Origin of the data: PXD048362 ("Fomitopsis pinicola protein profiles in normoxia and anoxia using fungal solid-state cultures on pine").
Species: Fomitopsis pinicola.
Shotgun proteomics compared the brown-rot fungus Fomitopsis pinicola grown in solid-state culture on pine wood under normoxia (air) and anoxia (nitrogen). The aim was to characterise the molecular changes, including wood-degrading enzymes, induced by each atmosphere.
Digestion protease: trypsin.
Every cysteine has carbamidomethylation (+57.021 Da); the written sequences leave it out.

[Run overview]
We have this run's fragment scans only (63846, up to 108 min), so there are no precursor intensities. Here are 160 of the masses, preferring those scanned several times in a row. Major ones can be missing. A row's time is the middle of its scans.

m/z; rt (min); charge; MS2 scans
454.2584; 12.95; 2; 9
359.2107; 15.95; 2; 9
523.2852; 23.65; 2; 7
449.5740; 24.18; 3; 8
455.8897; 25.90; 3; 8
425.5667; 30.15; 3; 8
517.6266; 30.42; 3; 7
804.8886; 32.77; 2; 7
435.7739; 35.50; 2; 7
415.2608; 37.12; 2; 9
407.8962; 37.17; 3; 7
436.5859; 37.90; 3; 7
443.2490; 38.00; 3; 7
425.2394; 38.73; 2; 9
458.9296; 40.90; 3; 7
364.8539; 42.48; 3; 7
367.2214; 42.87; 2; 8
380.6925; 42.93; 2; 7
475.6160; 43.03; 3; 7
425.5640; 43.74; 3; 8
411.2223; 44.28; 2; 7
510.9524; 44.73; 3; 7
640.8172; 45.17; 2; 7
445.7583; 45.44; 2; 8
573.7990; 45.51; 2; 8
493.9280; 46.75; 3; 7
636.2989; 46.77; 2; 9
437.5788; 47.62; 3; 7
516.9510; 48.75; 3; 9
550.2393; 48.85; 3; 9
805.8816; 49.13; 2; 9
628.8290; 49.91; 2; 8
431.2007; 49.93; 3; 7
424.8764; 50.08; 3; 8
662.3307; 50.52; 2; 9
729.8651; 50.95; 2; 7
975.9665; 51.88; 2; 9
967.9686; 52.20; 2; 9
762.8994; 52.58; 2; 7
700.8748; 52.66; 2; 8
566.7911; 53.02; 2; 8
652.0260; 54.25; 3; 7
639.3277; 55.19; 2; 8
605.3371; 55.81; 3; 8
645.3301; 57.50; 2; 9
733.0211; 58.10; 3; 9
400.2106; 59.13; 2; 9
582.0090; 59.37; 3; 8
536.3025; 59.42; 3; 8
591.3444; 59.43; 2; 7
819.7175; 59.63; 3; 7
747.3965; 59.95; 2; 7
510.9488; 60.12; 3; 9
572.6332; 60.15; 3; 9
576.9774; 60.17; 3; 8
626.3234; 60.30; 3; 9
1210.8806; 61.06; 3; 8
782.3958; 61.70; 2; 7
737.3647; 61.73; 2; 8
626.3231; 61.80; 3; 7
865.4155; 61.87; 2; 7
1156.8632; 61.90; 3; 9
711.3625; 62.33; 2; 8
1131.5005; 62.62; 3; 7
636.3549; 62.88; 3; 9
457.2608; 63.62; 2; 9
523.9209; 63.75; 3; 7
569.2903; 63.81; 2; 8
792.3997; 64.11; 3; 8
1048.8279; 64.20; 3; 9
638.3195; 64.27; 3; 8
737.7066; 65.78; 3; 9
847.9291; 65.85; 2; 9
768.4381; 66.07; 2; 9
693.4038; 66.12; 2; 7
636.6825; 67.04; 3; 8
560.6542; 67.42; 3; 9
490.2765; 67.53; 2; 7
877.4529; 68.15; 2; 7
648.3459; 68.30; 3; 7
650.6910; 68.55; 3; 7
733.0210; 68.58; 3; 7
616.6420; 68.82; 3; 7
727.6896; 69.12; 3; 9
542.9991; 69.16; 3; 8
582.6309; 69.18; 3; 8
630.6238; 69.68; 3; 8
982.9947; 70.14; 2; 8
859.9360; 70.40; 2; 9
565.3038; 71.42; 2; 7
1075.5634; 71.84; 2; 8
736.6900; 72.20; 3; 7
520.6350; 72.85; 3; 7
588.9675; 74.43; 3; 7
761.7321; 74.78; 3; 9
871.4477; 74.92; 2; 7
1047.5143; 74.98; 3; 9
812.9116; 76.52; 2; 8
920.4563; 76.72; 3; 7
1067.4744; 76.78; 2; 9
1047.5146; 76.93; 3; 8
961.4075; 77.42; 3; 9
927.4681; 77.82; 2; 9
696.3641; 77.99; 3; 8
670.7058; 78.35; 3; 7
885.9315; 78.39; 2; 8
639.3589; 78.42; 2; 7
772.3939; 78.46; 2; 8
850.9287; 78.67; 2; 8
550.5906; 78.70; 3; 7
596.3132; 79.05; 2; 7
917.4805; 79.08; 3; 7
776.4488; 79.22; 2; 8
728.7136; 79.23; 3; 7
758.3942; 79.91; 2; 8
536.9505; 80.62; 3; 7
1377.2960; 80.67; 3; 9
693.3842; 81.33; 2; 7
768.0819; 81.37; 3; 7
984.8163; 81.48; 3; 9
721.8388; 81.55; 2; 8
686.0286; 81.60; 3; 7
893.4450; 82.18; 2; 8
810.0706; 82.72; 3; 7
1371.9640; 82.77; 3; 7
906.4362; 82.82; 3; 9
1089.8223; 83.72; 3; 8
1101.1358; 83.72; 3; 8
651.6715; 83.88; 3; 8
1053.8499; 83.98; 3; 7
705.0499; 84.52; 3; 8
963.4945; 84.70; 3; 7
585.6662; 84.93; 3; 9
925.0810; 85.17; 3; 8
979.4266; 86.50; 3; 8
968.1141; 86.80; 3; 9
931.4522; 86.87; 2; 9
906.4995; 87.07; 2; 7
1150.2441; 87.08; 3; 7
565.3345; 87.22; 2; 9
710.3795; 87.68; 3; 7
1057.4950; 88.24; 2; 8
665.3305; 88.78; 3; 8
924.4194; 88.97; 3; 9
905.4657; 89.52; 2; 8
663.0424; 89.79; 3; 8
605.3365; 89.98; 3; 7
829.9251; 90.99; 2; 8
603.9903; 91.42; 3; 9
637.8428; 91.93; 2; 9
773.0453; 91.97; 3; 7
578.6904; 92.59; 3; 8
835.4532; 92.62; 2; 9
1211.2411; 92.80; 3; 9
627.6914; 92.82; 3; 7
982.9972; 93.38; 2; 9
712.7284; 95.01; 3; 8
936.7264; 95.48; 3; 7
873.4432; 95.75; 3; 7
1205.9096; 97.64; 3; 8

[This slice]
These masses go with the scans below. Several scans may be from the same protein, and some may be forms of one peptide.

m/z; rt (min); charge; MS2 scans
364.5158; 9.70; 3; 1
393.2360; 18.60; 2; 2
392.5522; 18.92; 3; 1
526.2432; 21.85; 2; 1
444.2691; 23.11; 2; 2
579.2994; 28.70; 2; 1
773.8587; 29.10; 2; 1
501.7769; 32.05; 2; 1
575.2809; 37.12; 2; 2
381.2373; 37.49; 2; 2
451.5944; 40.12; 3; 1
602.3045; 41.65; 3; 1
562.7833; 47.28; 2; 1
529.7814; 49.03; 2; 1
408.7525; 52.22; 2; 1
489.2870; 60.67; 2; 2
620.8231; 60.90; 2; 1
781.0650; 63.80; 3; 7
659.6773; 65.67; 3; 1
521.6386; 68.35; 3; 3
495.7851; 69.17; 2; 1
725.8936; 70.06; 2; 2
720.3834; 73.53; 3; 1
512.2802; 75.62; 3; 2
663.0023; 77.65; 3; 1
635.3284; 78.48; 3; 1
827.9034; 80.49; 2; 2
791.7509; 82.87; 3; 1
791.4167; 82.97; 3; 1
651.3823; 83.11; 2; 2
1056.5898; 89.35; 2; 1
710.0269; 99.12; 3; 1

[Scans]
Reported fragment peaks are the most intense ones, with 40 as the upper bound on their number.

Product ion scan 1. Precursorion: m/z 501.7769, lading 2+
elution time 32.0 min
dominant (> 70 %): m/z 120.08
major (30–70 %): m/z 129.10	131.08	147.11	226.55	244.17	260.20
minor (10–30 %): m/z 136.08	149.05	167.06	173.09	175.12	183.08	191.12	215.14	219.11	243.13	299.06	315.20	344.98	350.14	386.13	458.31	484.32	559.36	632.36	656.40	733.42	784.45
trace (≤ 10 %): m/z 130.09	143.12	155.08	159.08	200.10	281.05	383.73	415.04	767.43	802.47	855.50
Peptide call: EAGLTEAALK [fairly confident]
Peaks accounted for:
129.10: y1-H2O
260.20: y2
147.11: y1
632.36: y6
173.09: a2
784.45: y8-H2O
183.08: b2-H2O
802.47: y8
855.50: y9-H2O
130.09: y1-NH3

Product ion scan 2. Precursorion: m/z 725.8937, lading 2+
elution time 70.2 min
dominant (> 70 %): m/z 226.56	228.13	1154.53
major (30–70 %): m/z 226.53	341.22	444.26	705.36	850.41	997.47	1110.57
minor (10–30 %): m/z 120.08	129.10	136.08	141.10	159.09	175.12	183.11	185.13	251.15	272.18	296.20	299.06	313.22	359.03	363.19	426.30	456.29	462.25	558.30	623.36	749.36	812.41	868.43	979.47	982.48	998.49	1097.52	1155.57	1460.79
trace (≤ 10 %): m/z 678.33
Peptide call: GAVLLFTASEVESK [confident]
Peaks accounted for:
228.13: b3
997.47: y9
850.41: y8
341.22: b4
1110.57: y10
120.08: immonium F
749.36: y7
363.19: y3
462.25: y4
313.22: a4
979.47: y9-H2O
129.10: y1-H2O
678.33: y6

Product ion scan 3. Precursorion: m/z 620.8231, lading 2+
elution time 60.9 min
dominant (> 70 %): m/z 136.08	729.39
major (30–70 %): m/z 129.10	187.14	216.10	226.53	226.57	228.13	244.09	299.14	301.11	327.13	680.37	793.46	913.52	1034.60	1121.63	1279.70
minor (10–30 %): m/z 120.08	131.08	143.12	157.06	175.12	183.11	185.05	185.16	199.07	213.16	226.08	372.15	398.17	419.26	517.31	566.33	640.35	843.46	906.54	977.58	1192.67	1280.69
Peptide call: YYALPDLQTR isolated at M+1 [confident]
Peaks accounted for:
136.08: immonium Y
729.39: y6
299.14: a2
327.13: b2
913.52: y8
517.31: y4
398.17: b3
175.12: y1

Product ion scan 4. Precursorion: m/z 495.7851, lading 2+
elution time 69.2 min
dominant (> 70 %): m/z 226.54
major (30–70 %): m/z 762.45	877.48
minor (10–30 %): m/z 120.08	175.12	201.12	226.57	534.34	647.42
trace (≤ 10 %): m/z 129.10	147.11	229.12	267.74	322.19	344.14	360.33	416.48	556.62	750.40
Peptide call: IDDIVIFR [confident]
Peaks accounted for:
877.48: y7
762.45: y6
201.12: a2
120.08: immonium F
534.34: y4
175.12: y1
647.42: y5
344.14: b3
229.12: b2
322.19: y2

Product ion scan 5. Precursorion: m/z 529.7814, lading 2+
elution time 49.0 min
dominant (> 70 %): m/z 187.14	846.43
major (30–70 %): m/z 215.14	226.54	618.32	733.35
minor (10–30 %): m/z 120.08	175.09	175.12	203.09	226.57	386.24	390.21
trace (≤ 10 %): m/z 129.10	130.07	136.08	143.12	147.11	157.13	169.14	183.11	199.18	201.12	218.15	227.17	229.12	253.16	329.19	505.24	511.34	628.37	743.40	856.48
Peptide call: MALDLEPAAK [confident]
Peaks accounted for:
386.24: y4
203.09: b2
175.09: a2
743.40: y7
129.10: y1-H2O
147.11: y1
856.48: y8
628.37: y6
201.12: y2-NH3
218.15: y2

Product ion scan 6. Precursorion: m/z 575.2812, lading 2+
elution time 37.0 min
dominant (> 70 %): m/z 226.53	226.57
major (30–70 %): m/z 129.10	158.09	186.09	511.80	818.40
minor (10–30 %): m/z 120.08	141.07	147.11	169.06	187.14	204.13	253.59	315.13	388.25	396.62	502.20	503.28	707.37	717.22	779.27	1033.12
Peptide call: NAEQGFDALGK [confident]
Peaks accounted for:
158.09: a2
186.09: b2
129.10: y1-H2O
818.40: y8-NH3
707.37: y7
147.11: y1
315.13: b3
204.13: y2
169.06: b2-NH3
388.25: y4
120.08: immonium F
503.28: y5

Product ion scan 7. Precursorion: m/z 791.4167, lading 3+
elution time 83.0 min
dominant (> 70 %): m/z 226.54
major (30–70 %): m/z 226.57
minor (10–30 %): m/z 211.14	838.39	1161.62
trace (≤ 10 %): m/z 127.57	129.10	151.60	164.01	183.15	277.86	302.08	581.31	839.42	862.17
Peptide call: KAIADVEDQLQPLLAQYEAEK [tentative]
Peaks accounted for:
1161.62: y10
838.39: y7
581.31: y10^2
129.10: y1-H2O

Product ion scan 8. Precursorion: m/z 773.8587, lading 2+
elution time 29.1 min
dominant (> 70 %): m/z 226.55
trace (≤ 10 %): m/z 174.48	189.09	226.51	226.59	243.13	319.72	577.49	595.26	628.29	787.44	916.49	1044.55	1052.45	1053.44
Peptide call: SENGDGAEASGVAGIGR [tentative]
Peaks accounted for:
1044.55: y12
916.49: y10
787.44: y9
189.09: a2

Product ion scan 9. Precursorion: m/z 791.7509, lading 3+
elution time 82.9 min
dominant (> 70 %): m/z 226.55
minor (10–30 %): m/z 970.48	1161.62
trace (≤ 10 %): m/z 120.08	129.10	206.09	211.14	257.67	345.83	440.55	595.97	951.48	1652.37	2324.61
Peptide call: KAIADVEDQLQPLLAQYEAEK isolated at M+1 [tentative]
Peaks accounted for:
1161.62: y10
970.48: b9
129.10: y1-H2O
951.48: y8

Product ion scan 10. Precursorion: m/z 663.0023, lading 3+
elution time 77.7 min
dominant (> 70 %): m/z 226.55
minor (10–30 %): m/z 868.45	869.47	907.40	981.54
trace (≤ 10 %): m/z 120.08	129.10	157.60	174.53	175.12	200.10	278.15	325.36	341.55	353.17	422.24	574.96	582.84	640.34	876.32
Peptide call: RLPDSAIDLVDEACASVR [fairly confident]
Peaks accounted for:
907.40: y8
868.45: b8
981.54: b9
640.34: b6
175.12: y1

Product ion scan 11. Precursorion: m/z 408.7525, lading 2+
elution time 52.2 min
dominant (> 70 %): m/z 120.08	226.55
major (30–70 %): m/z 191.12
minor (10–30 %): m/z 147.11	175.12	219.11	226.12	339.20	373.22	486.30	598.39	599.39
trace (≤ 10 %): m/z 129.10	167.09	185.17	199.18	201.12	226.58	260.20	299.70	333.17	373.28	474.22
Peptide call: AFPQILK [leaning]
Peaks accounted for:
120.08: immonium F
191.12: a2
226.12: int PQ
219.11: b2
598.39: y5
147.11: y1
339.20: int PQI
299.70: y5^2
373.28: y3
260.20: y2
129.10: y1-H2O

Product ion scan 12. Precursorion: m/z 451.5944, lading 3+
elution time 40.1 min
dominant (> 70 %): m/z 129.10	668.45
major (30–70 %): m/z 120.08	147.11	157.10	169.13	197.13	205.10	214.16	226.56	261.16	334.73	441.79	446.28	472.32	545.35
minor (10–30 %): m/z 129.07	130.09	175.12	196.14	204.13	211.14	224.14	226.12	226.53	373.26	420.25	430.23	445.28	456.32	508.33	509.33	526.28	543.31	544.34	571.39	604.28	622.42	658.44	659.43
Peptide call: QHFLQATAPLVK [fairly confident]
Peaks accounted for:
129.10: y1-H2O
120.08: immonium F
147.11: y1
456.32: y4
544.34: y10^2
130.09: y1-NH3
526.28: b4

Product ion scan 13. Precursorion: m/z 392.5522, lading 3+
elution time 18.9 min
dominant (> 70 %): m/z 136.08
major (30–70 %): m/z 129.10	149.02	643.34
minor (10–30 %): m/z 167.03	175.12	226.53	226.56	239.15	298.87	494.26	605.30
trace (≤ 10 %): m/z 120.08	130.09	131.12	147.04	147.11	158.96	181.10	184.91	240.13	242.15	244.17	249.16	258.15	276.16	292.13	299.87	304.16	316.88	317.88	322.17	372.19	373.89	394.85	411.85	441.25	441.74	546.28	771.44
Peptide call: YLQKPLEER [confident]
Peaks accounted for:
136.08: immonium Y
643.34: y5
175.12: y1
249.16: a2
771.44: y6
441.74: y7-NH3^2
322.17: y5^2
304.16: y2
441.25: y7-H2O^2
546.28: y4

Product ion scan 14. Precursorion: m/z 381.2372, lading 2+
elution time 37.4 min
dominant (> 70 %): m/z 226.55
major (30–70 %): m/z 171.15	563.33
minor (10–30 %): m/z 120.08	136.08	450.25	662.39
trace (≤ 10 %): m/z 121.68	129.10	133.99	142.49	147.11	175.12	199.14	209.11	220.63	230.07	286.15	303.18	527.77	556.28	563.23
Peptide call: VVAFVAR [tentative]
Peaks accounted for:
563.33: y5
171.15: a2
662.39: y6
120.08: immonium F
175.12: y1
199.14: b2

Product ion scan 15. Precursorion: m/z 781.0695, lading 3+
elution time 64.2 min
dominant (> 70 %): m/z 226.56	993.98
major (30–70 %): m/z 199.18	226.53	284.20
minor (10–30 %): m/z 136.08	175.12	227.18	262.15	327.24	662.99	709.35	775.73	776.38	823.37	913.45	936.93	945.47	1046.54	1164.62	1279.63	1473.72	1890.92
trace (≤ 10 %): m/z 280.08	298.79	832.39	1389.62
Peptide call: LIGAPPGYVGHDQGGQLTEYIR [fairly confident]
Peaks accounted for:
993.98: y18^2
199.18: a2
284.20: b3
945.47: y17^2
227.18: b2
1164.62: y10
1473.72: y13
1279.63: y11
175.12: y1
136.08: immonium Y
1890.92: b19

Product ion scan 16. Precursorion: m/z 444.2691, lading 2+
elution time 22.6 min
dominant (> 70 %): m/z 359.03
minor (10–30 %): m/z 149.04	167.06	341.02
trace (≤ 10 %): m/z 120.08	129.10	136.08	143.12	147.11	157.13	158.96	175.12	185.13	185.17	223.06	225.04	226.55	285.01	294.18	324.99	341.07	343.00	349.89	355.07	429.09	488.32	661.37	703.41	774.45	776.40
Peptide call: LASQTLVR [fairly confident]
Peaks accounted for:
703.41: y6
157.13: a2
774.45: y7
175.12: y1
488.32: y4
185.13: b2

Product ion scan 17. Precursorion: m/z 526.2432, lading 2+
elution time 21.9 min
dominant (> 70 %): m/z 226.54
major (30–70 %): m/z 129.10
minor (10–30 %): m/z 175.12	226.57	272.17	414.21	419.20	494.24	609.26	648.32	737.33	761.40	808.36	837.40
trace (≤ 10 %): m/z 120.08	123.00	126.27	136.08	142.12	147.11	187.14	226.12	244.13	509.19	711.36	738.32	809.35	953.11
Peptide call: GSVAQDGFDR [confident]
Peaks accounted for:
808.36: y7
609.26: y5
494.24: y4
419.20: y3-H2O
737.33: y6
175.12: y1
226.12: b3-H2O
120.08: immonium F
244.13: b3

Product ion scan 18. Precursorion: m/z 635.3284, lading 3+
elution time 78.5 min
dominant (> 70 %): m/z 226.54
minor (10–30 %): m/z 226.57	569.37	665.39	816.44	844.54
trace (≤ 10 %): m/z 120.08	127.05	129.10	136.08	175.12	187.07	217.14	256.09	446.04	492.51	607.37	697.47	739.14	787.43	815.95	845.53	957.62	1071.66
Peptide call: GSEGGGMDAANLFKPLLAR [confident]
Peaks accounted for:
569.37: y5
844.54: y7
816.44: y16^2 isotope
1071.66: y9
815.95: y16^2
607.37: y11^2
787.43: y15^2
957.62: y8
697.47: y6
120.08: immonium F
127.05: b2-H2O
175.12: y1
256.09: b3-H2O

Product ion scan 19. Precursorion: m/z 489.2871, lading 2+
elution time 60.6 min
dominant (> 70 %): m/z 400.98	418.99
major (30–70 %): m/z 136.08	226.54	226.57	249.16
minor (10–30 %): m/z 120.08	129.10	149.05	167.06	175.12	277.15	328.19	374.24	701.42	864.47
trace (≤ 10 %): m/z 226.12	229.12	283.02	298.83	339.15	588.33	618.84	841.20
Peptide call: LYIDVLNK [confident]
Peaks accounted for:
136.08: immonium Y
249.16: a2
129.10: y1-H2O
701.42: y6
328.19: int IDV
374.24: y3
277.15: b2
864.47: y7
588.33: y5

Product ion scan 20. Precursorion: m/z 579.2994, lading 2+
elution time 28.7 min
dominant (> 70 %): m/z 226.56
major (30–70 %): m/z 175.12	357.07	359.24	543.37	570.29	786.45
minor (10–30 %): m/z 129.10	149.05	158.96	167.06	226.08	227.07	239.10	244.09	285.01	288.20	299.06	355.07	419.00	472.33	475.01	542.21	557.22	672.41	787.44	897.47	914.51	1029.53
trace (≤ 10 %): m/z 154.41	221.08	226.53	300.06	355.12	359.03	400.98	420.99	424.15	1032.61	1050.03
Peptide call: QDQNEALAIR [fairly confident]; alternatively QDQNEALALR [doubtful]
The I/L forms fit the peaks equally well.
Fragments explained for the leading candidate:
175.12: y1
359.24: y3
786.45: y7
543.37: y5
570.29: parent-H2O^2
914.51: y8
472.33: y4
672.41: y6
227.07: b2-NH3
244.09: b2
1029.53: y9
226.08: b2-H2O
288.20: y2
897.47: y8-NH3

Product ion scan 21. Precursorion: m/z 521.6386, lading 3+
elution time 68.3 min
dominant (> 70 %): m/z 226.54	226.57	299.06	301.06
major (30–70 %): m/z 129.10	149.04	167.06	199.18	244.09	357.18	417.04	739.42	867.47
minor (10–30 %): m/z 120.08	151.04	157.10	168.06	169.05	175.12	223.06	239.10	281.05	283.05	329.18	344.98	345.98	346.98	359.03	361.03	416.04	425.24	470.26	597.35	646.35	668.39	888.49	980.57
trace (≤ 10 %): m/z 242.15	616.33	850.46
Peptide call: ILDGALIQAATLAHR [confident]
Peaks accounted for:
867.47: y8
199.18: a2
739.42: y7
357.18: int LDGA
980.57: y9
597.35: y5
668.39: y6
175.12: y1
425.24: y8-H2O^2
470.26: b5
242.15: int GAL
850.46: y8-NH3

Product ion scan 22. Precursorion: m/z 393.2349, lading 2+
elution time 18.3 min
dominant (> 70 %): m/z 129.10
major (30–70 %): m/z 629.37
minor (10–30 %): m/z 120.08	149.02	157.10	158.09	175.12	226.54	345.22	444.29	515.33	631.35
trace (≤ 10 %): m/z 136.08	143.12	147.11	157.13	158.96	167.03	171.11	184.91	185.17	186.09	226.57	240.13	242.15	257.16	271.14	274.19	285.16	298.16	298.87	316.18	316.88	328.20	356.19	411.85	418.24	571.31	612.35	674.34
Peptide call: GVNAVAVR [confident]
Peaks accounted for:
129.10: a2
629.37: y6
444.29: y4
345.22: y3
175.12: y1
157.10: b2
515.33: y5
158.09: y1-NH3
612.35: y6-NH3
271.14: b3
186.09: int NA
171.11: int AV
328.20: y3-NH3
143.12: int AV-CO
274.19: y2
285.16: int VNA
257.16: y2-NH3
356.19: int NAVA
242.15: int AVA

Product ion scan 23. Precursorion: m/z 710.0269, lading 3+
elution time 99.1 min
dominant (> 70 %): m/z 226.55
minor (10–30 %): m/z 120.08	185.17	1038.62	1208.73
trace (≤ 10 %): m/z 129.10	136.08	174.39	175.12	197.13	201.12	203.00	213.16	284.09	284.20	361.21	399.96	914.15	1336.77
Peptide call: no peptide assigned

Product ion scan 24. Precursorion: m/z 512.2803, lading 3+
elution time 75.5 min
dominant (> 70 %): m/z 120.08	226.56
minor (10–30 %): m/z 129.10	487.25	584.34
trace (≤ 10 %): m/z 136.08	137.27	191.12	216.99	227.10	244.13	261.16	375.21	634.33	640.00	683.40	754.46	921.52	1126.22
Peptide call: GGIKDLVAFFPENK [fairly confident]
Peaks accounted for:
120.08: immonium F
487.25: y4
129.10: y1-H2O
584.34: b6
634.33: y5
261.16: y2
244.13: y4^2
754.46: b8
683.40: b7

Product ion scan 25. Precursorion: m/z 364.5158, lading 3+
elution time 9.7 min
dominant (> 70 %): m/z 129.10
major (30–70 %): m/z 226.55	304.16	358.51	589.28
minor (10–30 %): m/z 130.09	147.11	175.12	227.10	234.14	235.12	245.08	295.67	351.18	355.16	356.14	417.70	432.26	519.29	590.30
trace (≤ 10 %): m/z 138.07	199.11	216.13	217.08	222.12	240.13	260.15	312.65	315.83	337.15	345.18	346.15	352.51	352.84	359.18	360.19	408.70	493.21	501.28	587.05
Peptide call: EKDEASKER [confident]
Peaks accounted for:
358.51: parent-H2O^3
304.16: y2
175.12: y1
519.29: y4
417.70: y7^2
432.26: y3
356.14: b3-NH3
351.18: y6-H2O^2
355.16: b3-H2O
295.67: y5^2
360.19: y6^2
501.28: y4-H2O
408.70: y7-H2O^2
240.13: b2-H2O
260.15: y4^2
345.18: a3

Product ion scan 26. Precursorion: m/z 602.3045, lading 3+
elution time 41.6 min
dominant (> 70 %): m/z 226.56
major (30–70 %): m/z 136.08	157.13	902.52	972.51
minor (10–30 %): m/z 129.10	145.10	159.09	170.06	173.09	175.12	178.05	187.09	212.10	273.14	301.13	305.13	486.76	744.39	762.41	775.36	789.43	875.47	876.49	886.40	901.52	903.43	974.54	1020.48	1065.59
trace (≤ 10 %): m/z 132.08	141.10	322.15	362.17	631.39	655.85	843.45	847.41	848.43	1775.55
Peptide call: WYQQNLPDEGKTGLR [fairly confident]
Peaks accounted for:
972.51: y9
136.08: immonium Y
159.09: immonium W
875.47: y8
175.12: y1
486.76: y9^2
631.39: y6
655.85: y12-NH3^2
322.15: a2

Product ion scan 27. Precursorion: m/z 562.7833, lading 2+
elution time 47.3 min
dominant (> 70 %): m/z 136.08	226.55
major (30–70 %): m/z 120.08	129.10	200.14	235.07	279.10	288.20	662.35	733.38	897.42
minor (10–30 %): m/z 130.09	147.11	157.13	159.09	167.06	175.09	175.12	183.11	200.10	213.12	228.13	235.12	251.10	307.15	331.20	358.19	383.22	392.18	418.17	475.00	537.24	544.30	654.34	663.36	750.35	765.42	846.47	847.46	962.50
Peptide call: YDLATASDLR [confident]
Peaks accounted for:
136.08: immonium Y
288.20: y2
662.35: y6
733.38: y7
279.10: b2
846.47: y8
251.10: a2
175.12: y1
392.18: b3
358.19: y7-H2O^2

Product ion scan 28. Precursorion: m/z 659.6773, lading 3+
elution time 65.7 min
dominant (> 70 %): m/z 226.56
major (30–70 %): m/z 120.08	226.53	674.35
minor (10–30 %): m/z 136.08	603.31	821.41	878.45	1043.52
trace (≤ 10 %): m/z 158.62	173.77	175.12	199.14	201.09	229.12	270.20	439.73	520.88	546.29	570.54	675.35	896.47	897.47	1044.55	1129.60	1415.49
Peptide call: NEQRPIASFLFAGPSGTGK [fairly confident]
Peaks accounted for:
120.08: immonium F
674.35: y8
603.31: y7
1043.52: b9
821.41: y9
878.45: b8-H2O
546.29: y6
896.47: b8
439.73: b8-H2O^2

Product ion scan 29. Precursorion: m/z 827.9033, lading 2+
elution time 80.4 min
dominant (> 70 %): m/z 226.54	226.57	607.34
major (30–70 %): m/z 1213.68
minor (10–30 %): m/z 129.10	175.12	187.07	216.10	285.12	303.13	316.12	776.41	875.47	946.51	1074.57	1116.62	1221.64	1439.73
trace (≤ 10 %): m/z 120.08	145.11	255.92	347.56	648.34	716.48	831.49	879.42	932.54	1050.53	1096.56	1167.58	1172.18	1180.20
Peptide call: SQSMFQAVQTVWSR [confident]
Peaks accounted for:
946.51: y8
1074.57: y9
1439.73: y12
875.47: y7
216.10: b2
303.13: b3
776.41: y6
285.12: b3-H2O
1221.64: y10
175.12: y1
120.08: immonium F
648.34: y5

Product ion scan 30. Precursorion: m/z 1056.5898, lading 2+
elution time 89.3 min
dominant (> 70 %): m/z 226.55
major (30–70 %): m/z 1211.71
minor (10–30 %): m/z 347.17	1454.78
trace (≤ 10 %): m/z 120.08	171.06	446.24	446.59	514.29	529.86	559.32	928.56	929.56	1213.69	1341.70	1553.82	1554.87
Peptide call: FAQVLVNEPSVPETISILR [fairly confident]
Peaks accounted for:
1211.71: y11
1454.78: y13
347.17: b3
929.56: y8 isotope
928.56: y8
446.24: b4
1553.82: y14
559.32: b5
120.08: immonium F

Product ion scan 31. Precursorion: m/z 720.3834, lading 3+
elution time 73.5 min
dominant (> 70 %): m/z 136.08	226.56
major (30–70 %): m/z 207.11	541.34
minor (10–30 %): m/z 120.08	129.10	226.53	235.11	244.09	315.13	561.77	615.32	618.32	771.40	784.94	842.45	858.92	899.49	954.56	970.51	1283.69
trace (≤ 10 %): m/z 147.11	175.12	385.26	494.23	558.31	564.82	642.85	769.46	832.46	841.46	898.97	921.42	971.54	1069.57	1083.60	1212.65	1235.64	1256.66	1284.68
Peptide call: YAQDLTALAEEGKLDPVIGR [confident]
Peaks accounted for:
136.08: immonium Y
541.34: y5
207.11: a2
235.11: b2
1283.69: y12
784.94: y15^2
954.56: y9
315.13: int AQD
1212.65: y11
841.46: y16^2
175.12: y1
832.46: y16-H2O^2
898.97: y17^2
1083.60: y10
769.46: y7

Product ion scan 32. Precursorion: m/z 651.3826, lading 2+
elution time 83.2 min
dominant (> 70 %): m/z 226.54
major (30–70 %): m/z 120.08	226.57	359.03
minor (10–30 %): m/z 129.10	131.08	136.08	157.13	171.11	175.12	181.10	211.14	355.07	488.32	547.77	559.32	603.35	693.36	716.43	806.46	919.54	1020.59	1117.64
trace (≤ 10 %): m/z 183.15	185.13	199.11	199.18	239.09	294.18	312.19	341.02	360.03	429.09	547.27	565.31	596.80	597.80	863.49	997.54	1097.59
Peptide call: ALPTLLQYINR [confident]
Peaks accounted for:
919.54: y7
806.46: y6
1117.64: y9
175.12: y1
157.13: a2
693.36: y5
1020.59: y8
559.32: y9^2
136.08: immonium Y
294.18: int LPT-H2O
565.31: y4
312.19: int LPT
185.13: b2

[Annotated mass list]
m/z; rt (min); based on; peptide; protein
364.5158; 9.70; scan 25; EKDEASKER; Clp R domain-containing protein (S8G200)
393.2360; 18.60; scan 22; GVNAVAVR; Mitochondrial carrier (S8EKP4)
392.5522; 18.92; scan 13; YLQKPLEER; W2 domain-containing protein (S8EL27)
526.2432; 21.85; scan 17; GSVAQDGFDR; HECT-type E3 ubiquitin transferase (S8E131)
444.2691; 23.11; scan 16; LASQTLVR; Alpha-1,3-glucosyltransferase (S8EJJ2)
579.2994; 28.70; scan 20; QDQNEALAIR; W2 domain-containing protein (S8EL27)
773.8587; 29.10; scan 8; SENGDGAEASGVAGIGR (uncertain); Alpha-1,3-glucosyltransferase (S8EJJ2), if the peptide is right
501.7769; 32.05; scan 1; EAGLTEAALK; Clp R domain-containing protein (S8G200)
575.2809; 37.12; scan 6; NAEQGFDALGK; Clp R domain-containing protein (S8G200)
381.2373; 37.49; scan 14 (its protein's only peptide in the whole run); VVAFVAR (only a guess); Zn(2)-C6 fungal-type domain-containing protein (A0A165RNT2), if the peptide is right (rests on one peptide)
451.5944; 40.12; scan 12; QHFLQATAPLVK; W2 domain-containing protein (S8EL27)
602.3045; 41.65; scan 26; WYQQNLPDEGKTGLR; Aminoglycoside phosphotransferase domain-containing protein (S8FPW2)
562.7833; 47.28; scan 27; YDLATASDLR; Clp R domain-containing protein (S8G200)
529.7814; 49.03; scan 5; MALDLEPAAK; Clp R domain-containing protein (S8G200)
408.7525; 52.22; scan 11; AFPQILK (uncertain); W2 domain-containing protein (S8EL27), if the peptide is right
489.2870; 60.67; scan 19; LYIDVLNK; W2 domain-containing protein (S8EL27)
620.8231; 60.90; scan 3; YYALPDLQTR isolated at M+1; Clp R domain-containing protein (S8G200)
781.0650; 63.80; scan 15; LIGAPPGYVGHDQGGQLTEYIR; Clp R domain-containing protein (S8G200)
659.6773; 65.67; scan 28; NEQRPIASFLFAGPSGTGK; Clp R domain-containing protein (S8G200)
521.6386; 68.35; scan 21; ILDGALIQAATLAHR; Clp R domain-containing protein (S8G200)
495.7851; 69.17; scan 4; IDDIVIFR; Clp R domain-containing protein (S8G200)
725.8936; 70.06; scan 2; GAVLLFTASEVESK; Mitochondrial carrier (S8EKP4)
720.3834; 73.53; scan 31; YAQDLTALAEEGKLDPVIGR; Clp R domain-containing protein (S8G200)
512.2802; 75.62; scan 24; GGIKDLVAFFPENK; W2 domain-containing protein (S8EL27)
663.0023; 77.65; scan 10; RLPDSAIDLVDEACASVR; Clp R domain-containing protein (S8G200)
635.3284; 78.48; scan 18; GSEGGGMDAANLFKPLLAR; Clp R domain-containing protein (S8G200)
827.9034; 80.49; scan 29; SQSMFQAVQTVWSR; Mitochondrial carrier (S8EKP4)
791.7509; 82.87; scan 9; KAIADVEDQLQPLLAQYEAEK isolated at M+1 (uncertain); Clp R domain-containing protein (S8G200), if the peptide is right
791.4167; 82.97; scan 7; KAIADVEDQLQPLLAQYEAEK (uncertain); Clp R domain-containing protein (S8G200), if the peptide is right
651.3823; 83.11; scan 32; ALPTLLQYINR; W2 domain-containing protein (S8EL27)
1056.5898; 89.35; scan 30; FAQVLVNEPSVPETISILR; Clp R domain-containing protein (S8G200)
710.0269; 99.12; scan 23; not assigned; -

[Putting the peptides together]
- Scans 1, 3, 4, 5, 6, 10, 15, 18, 21, 25, 27, 28, 30 and 31: 14 peptides of Clp R domain-containing protein (FOMPIDRAFT_1021990, S8G200, Fomitopsis schrenkii). These scans cover residues 143-152, 168-198, 305-323, 351-369, 383-397, 403-420, 450-458, 511-530, 614-632, 667-688, 778-785 and 812-821 of its 906 residues. Scans 7 and 9 may belong here too.
- Scans 2, 22 and 29: 3 peptides of Mitochondrial carrier (FOMPIDRAFT_1022082, S8EKP4, Fomitopsis schrenkii). These scans cover residues 46-59, 81-94 and 167-174 of its 302 residues.
- Scans 12, 13, 19, 20, 24 and 32: 6 peptides of W2 domain-containing protein (FOMPIDRAFT_1021680, S8EL27, Fomitopsis schrenkii). These scans cover residues 116-123, 130-149, 217-230, 317-326 and 398-409 of its 421 residues. Scan 11 may belong here too.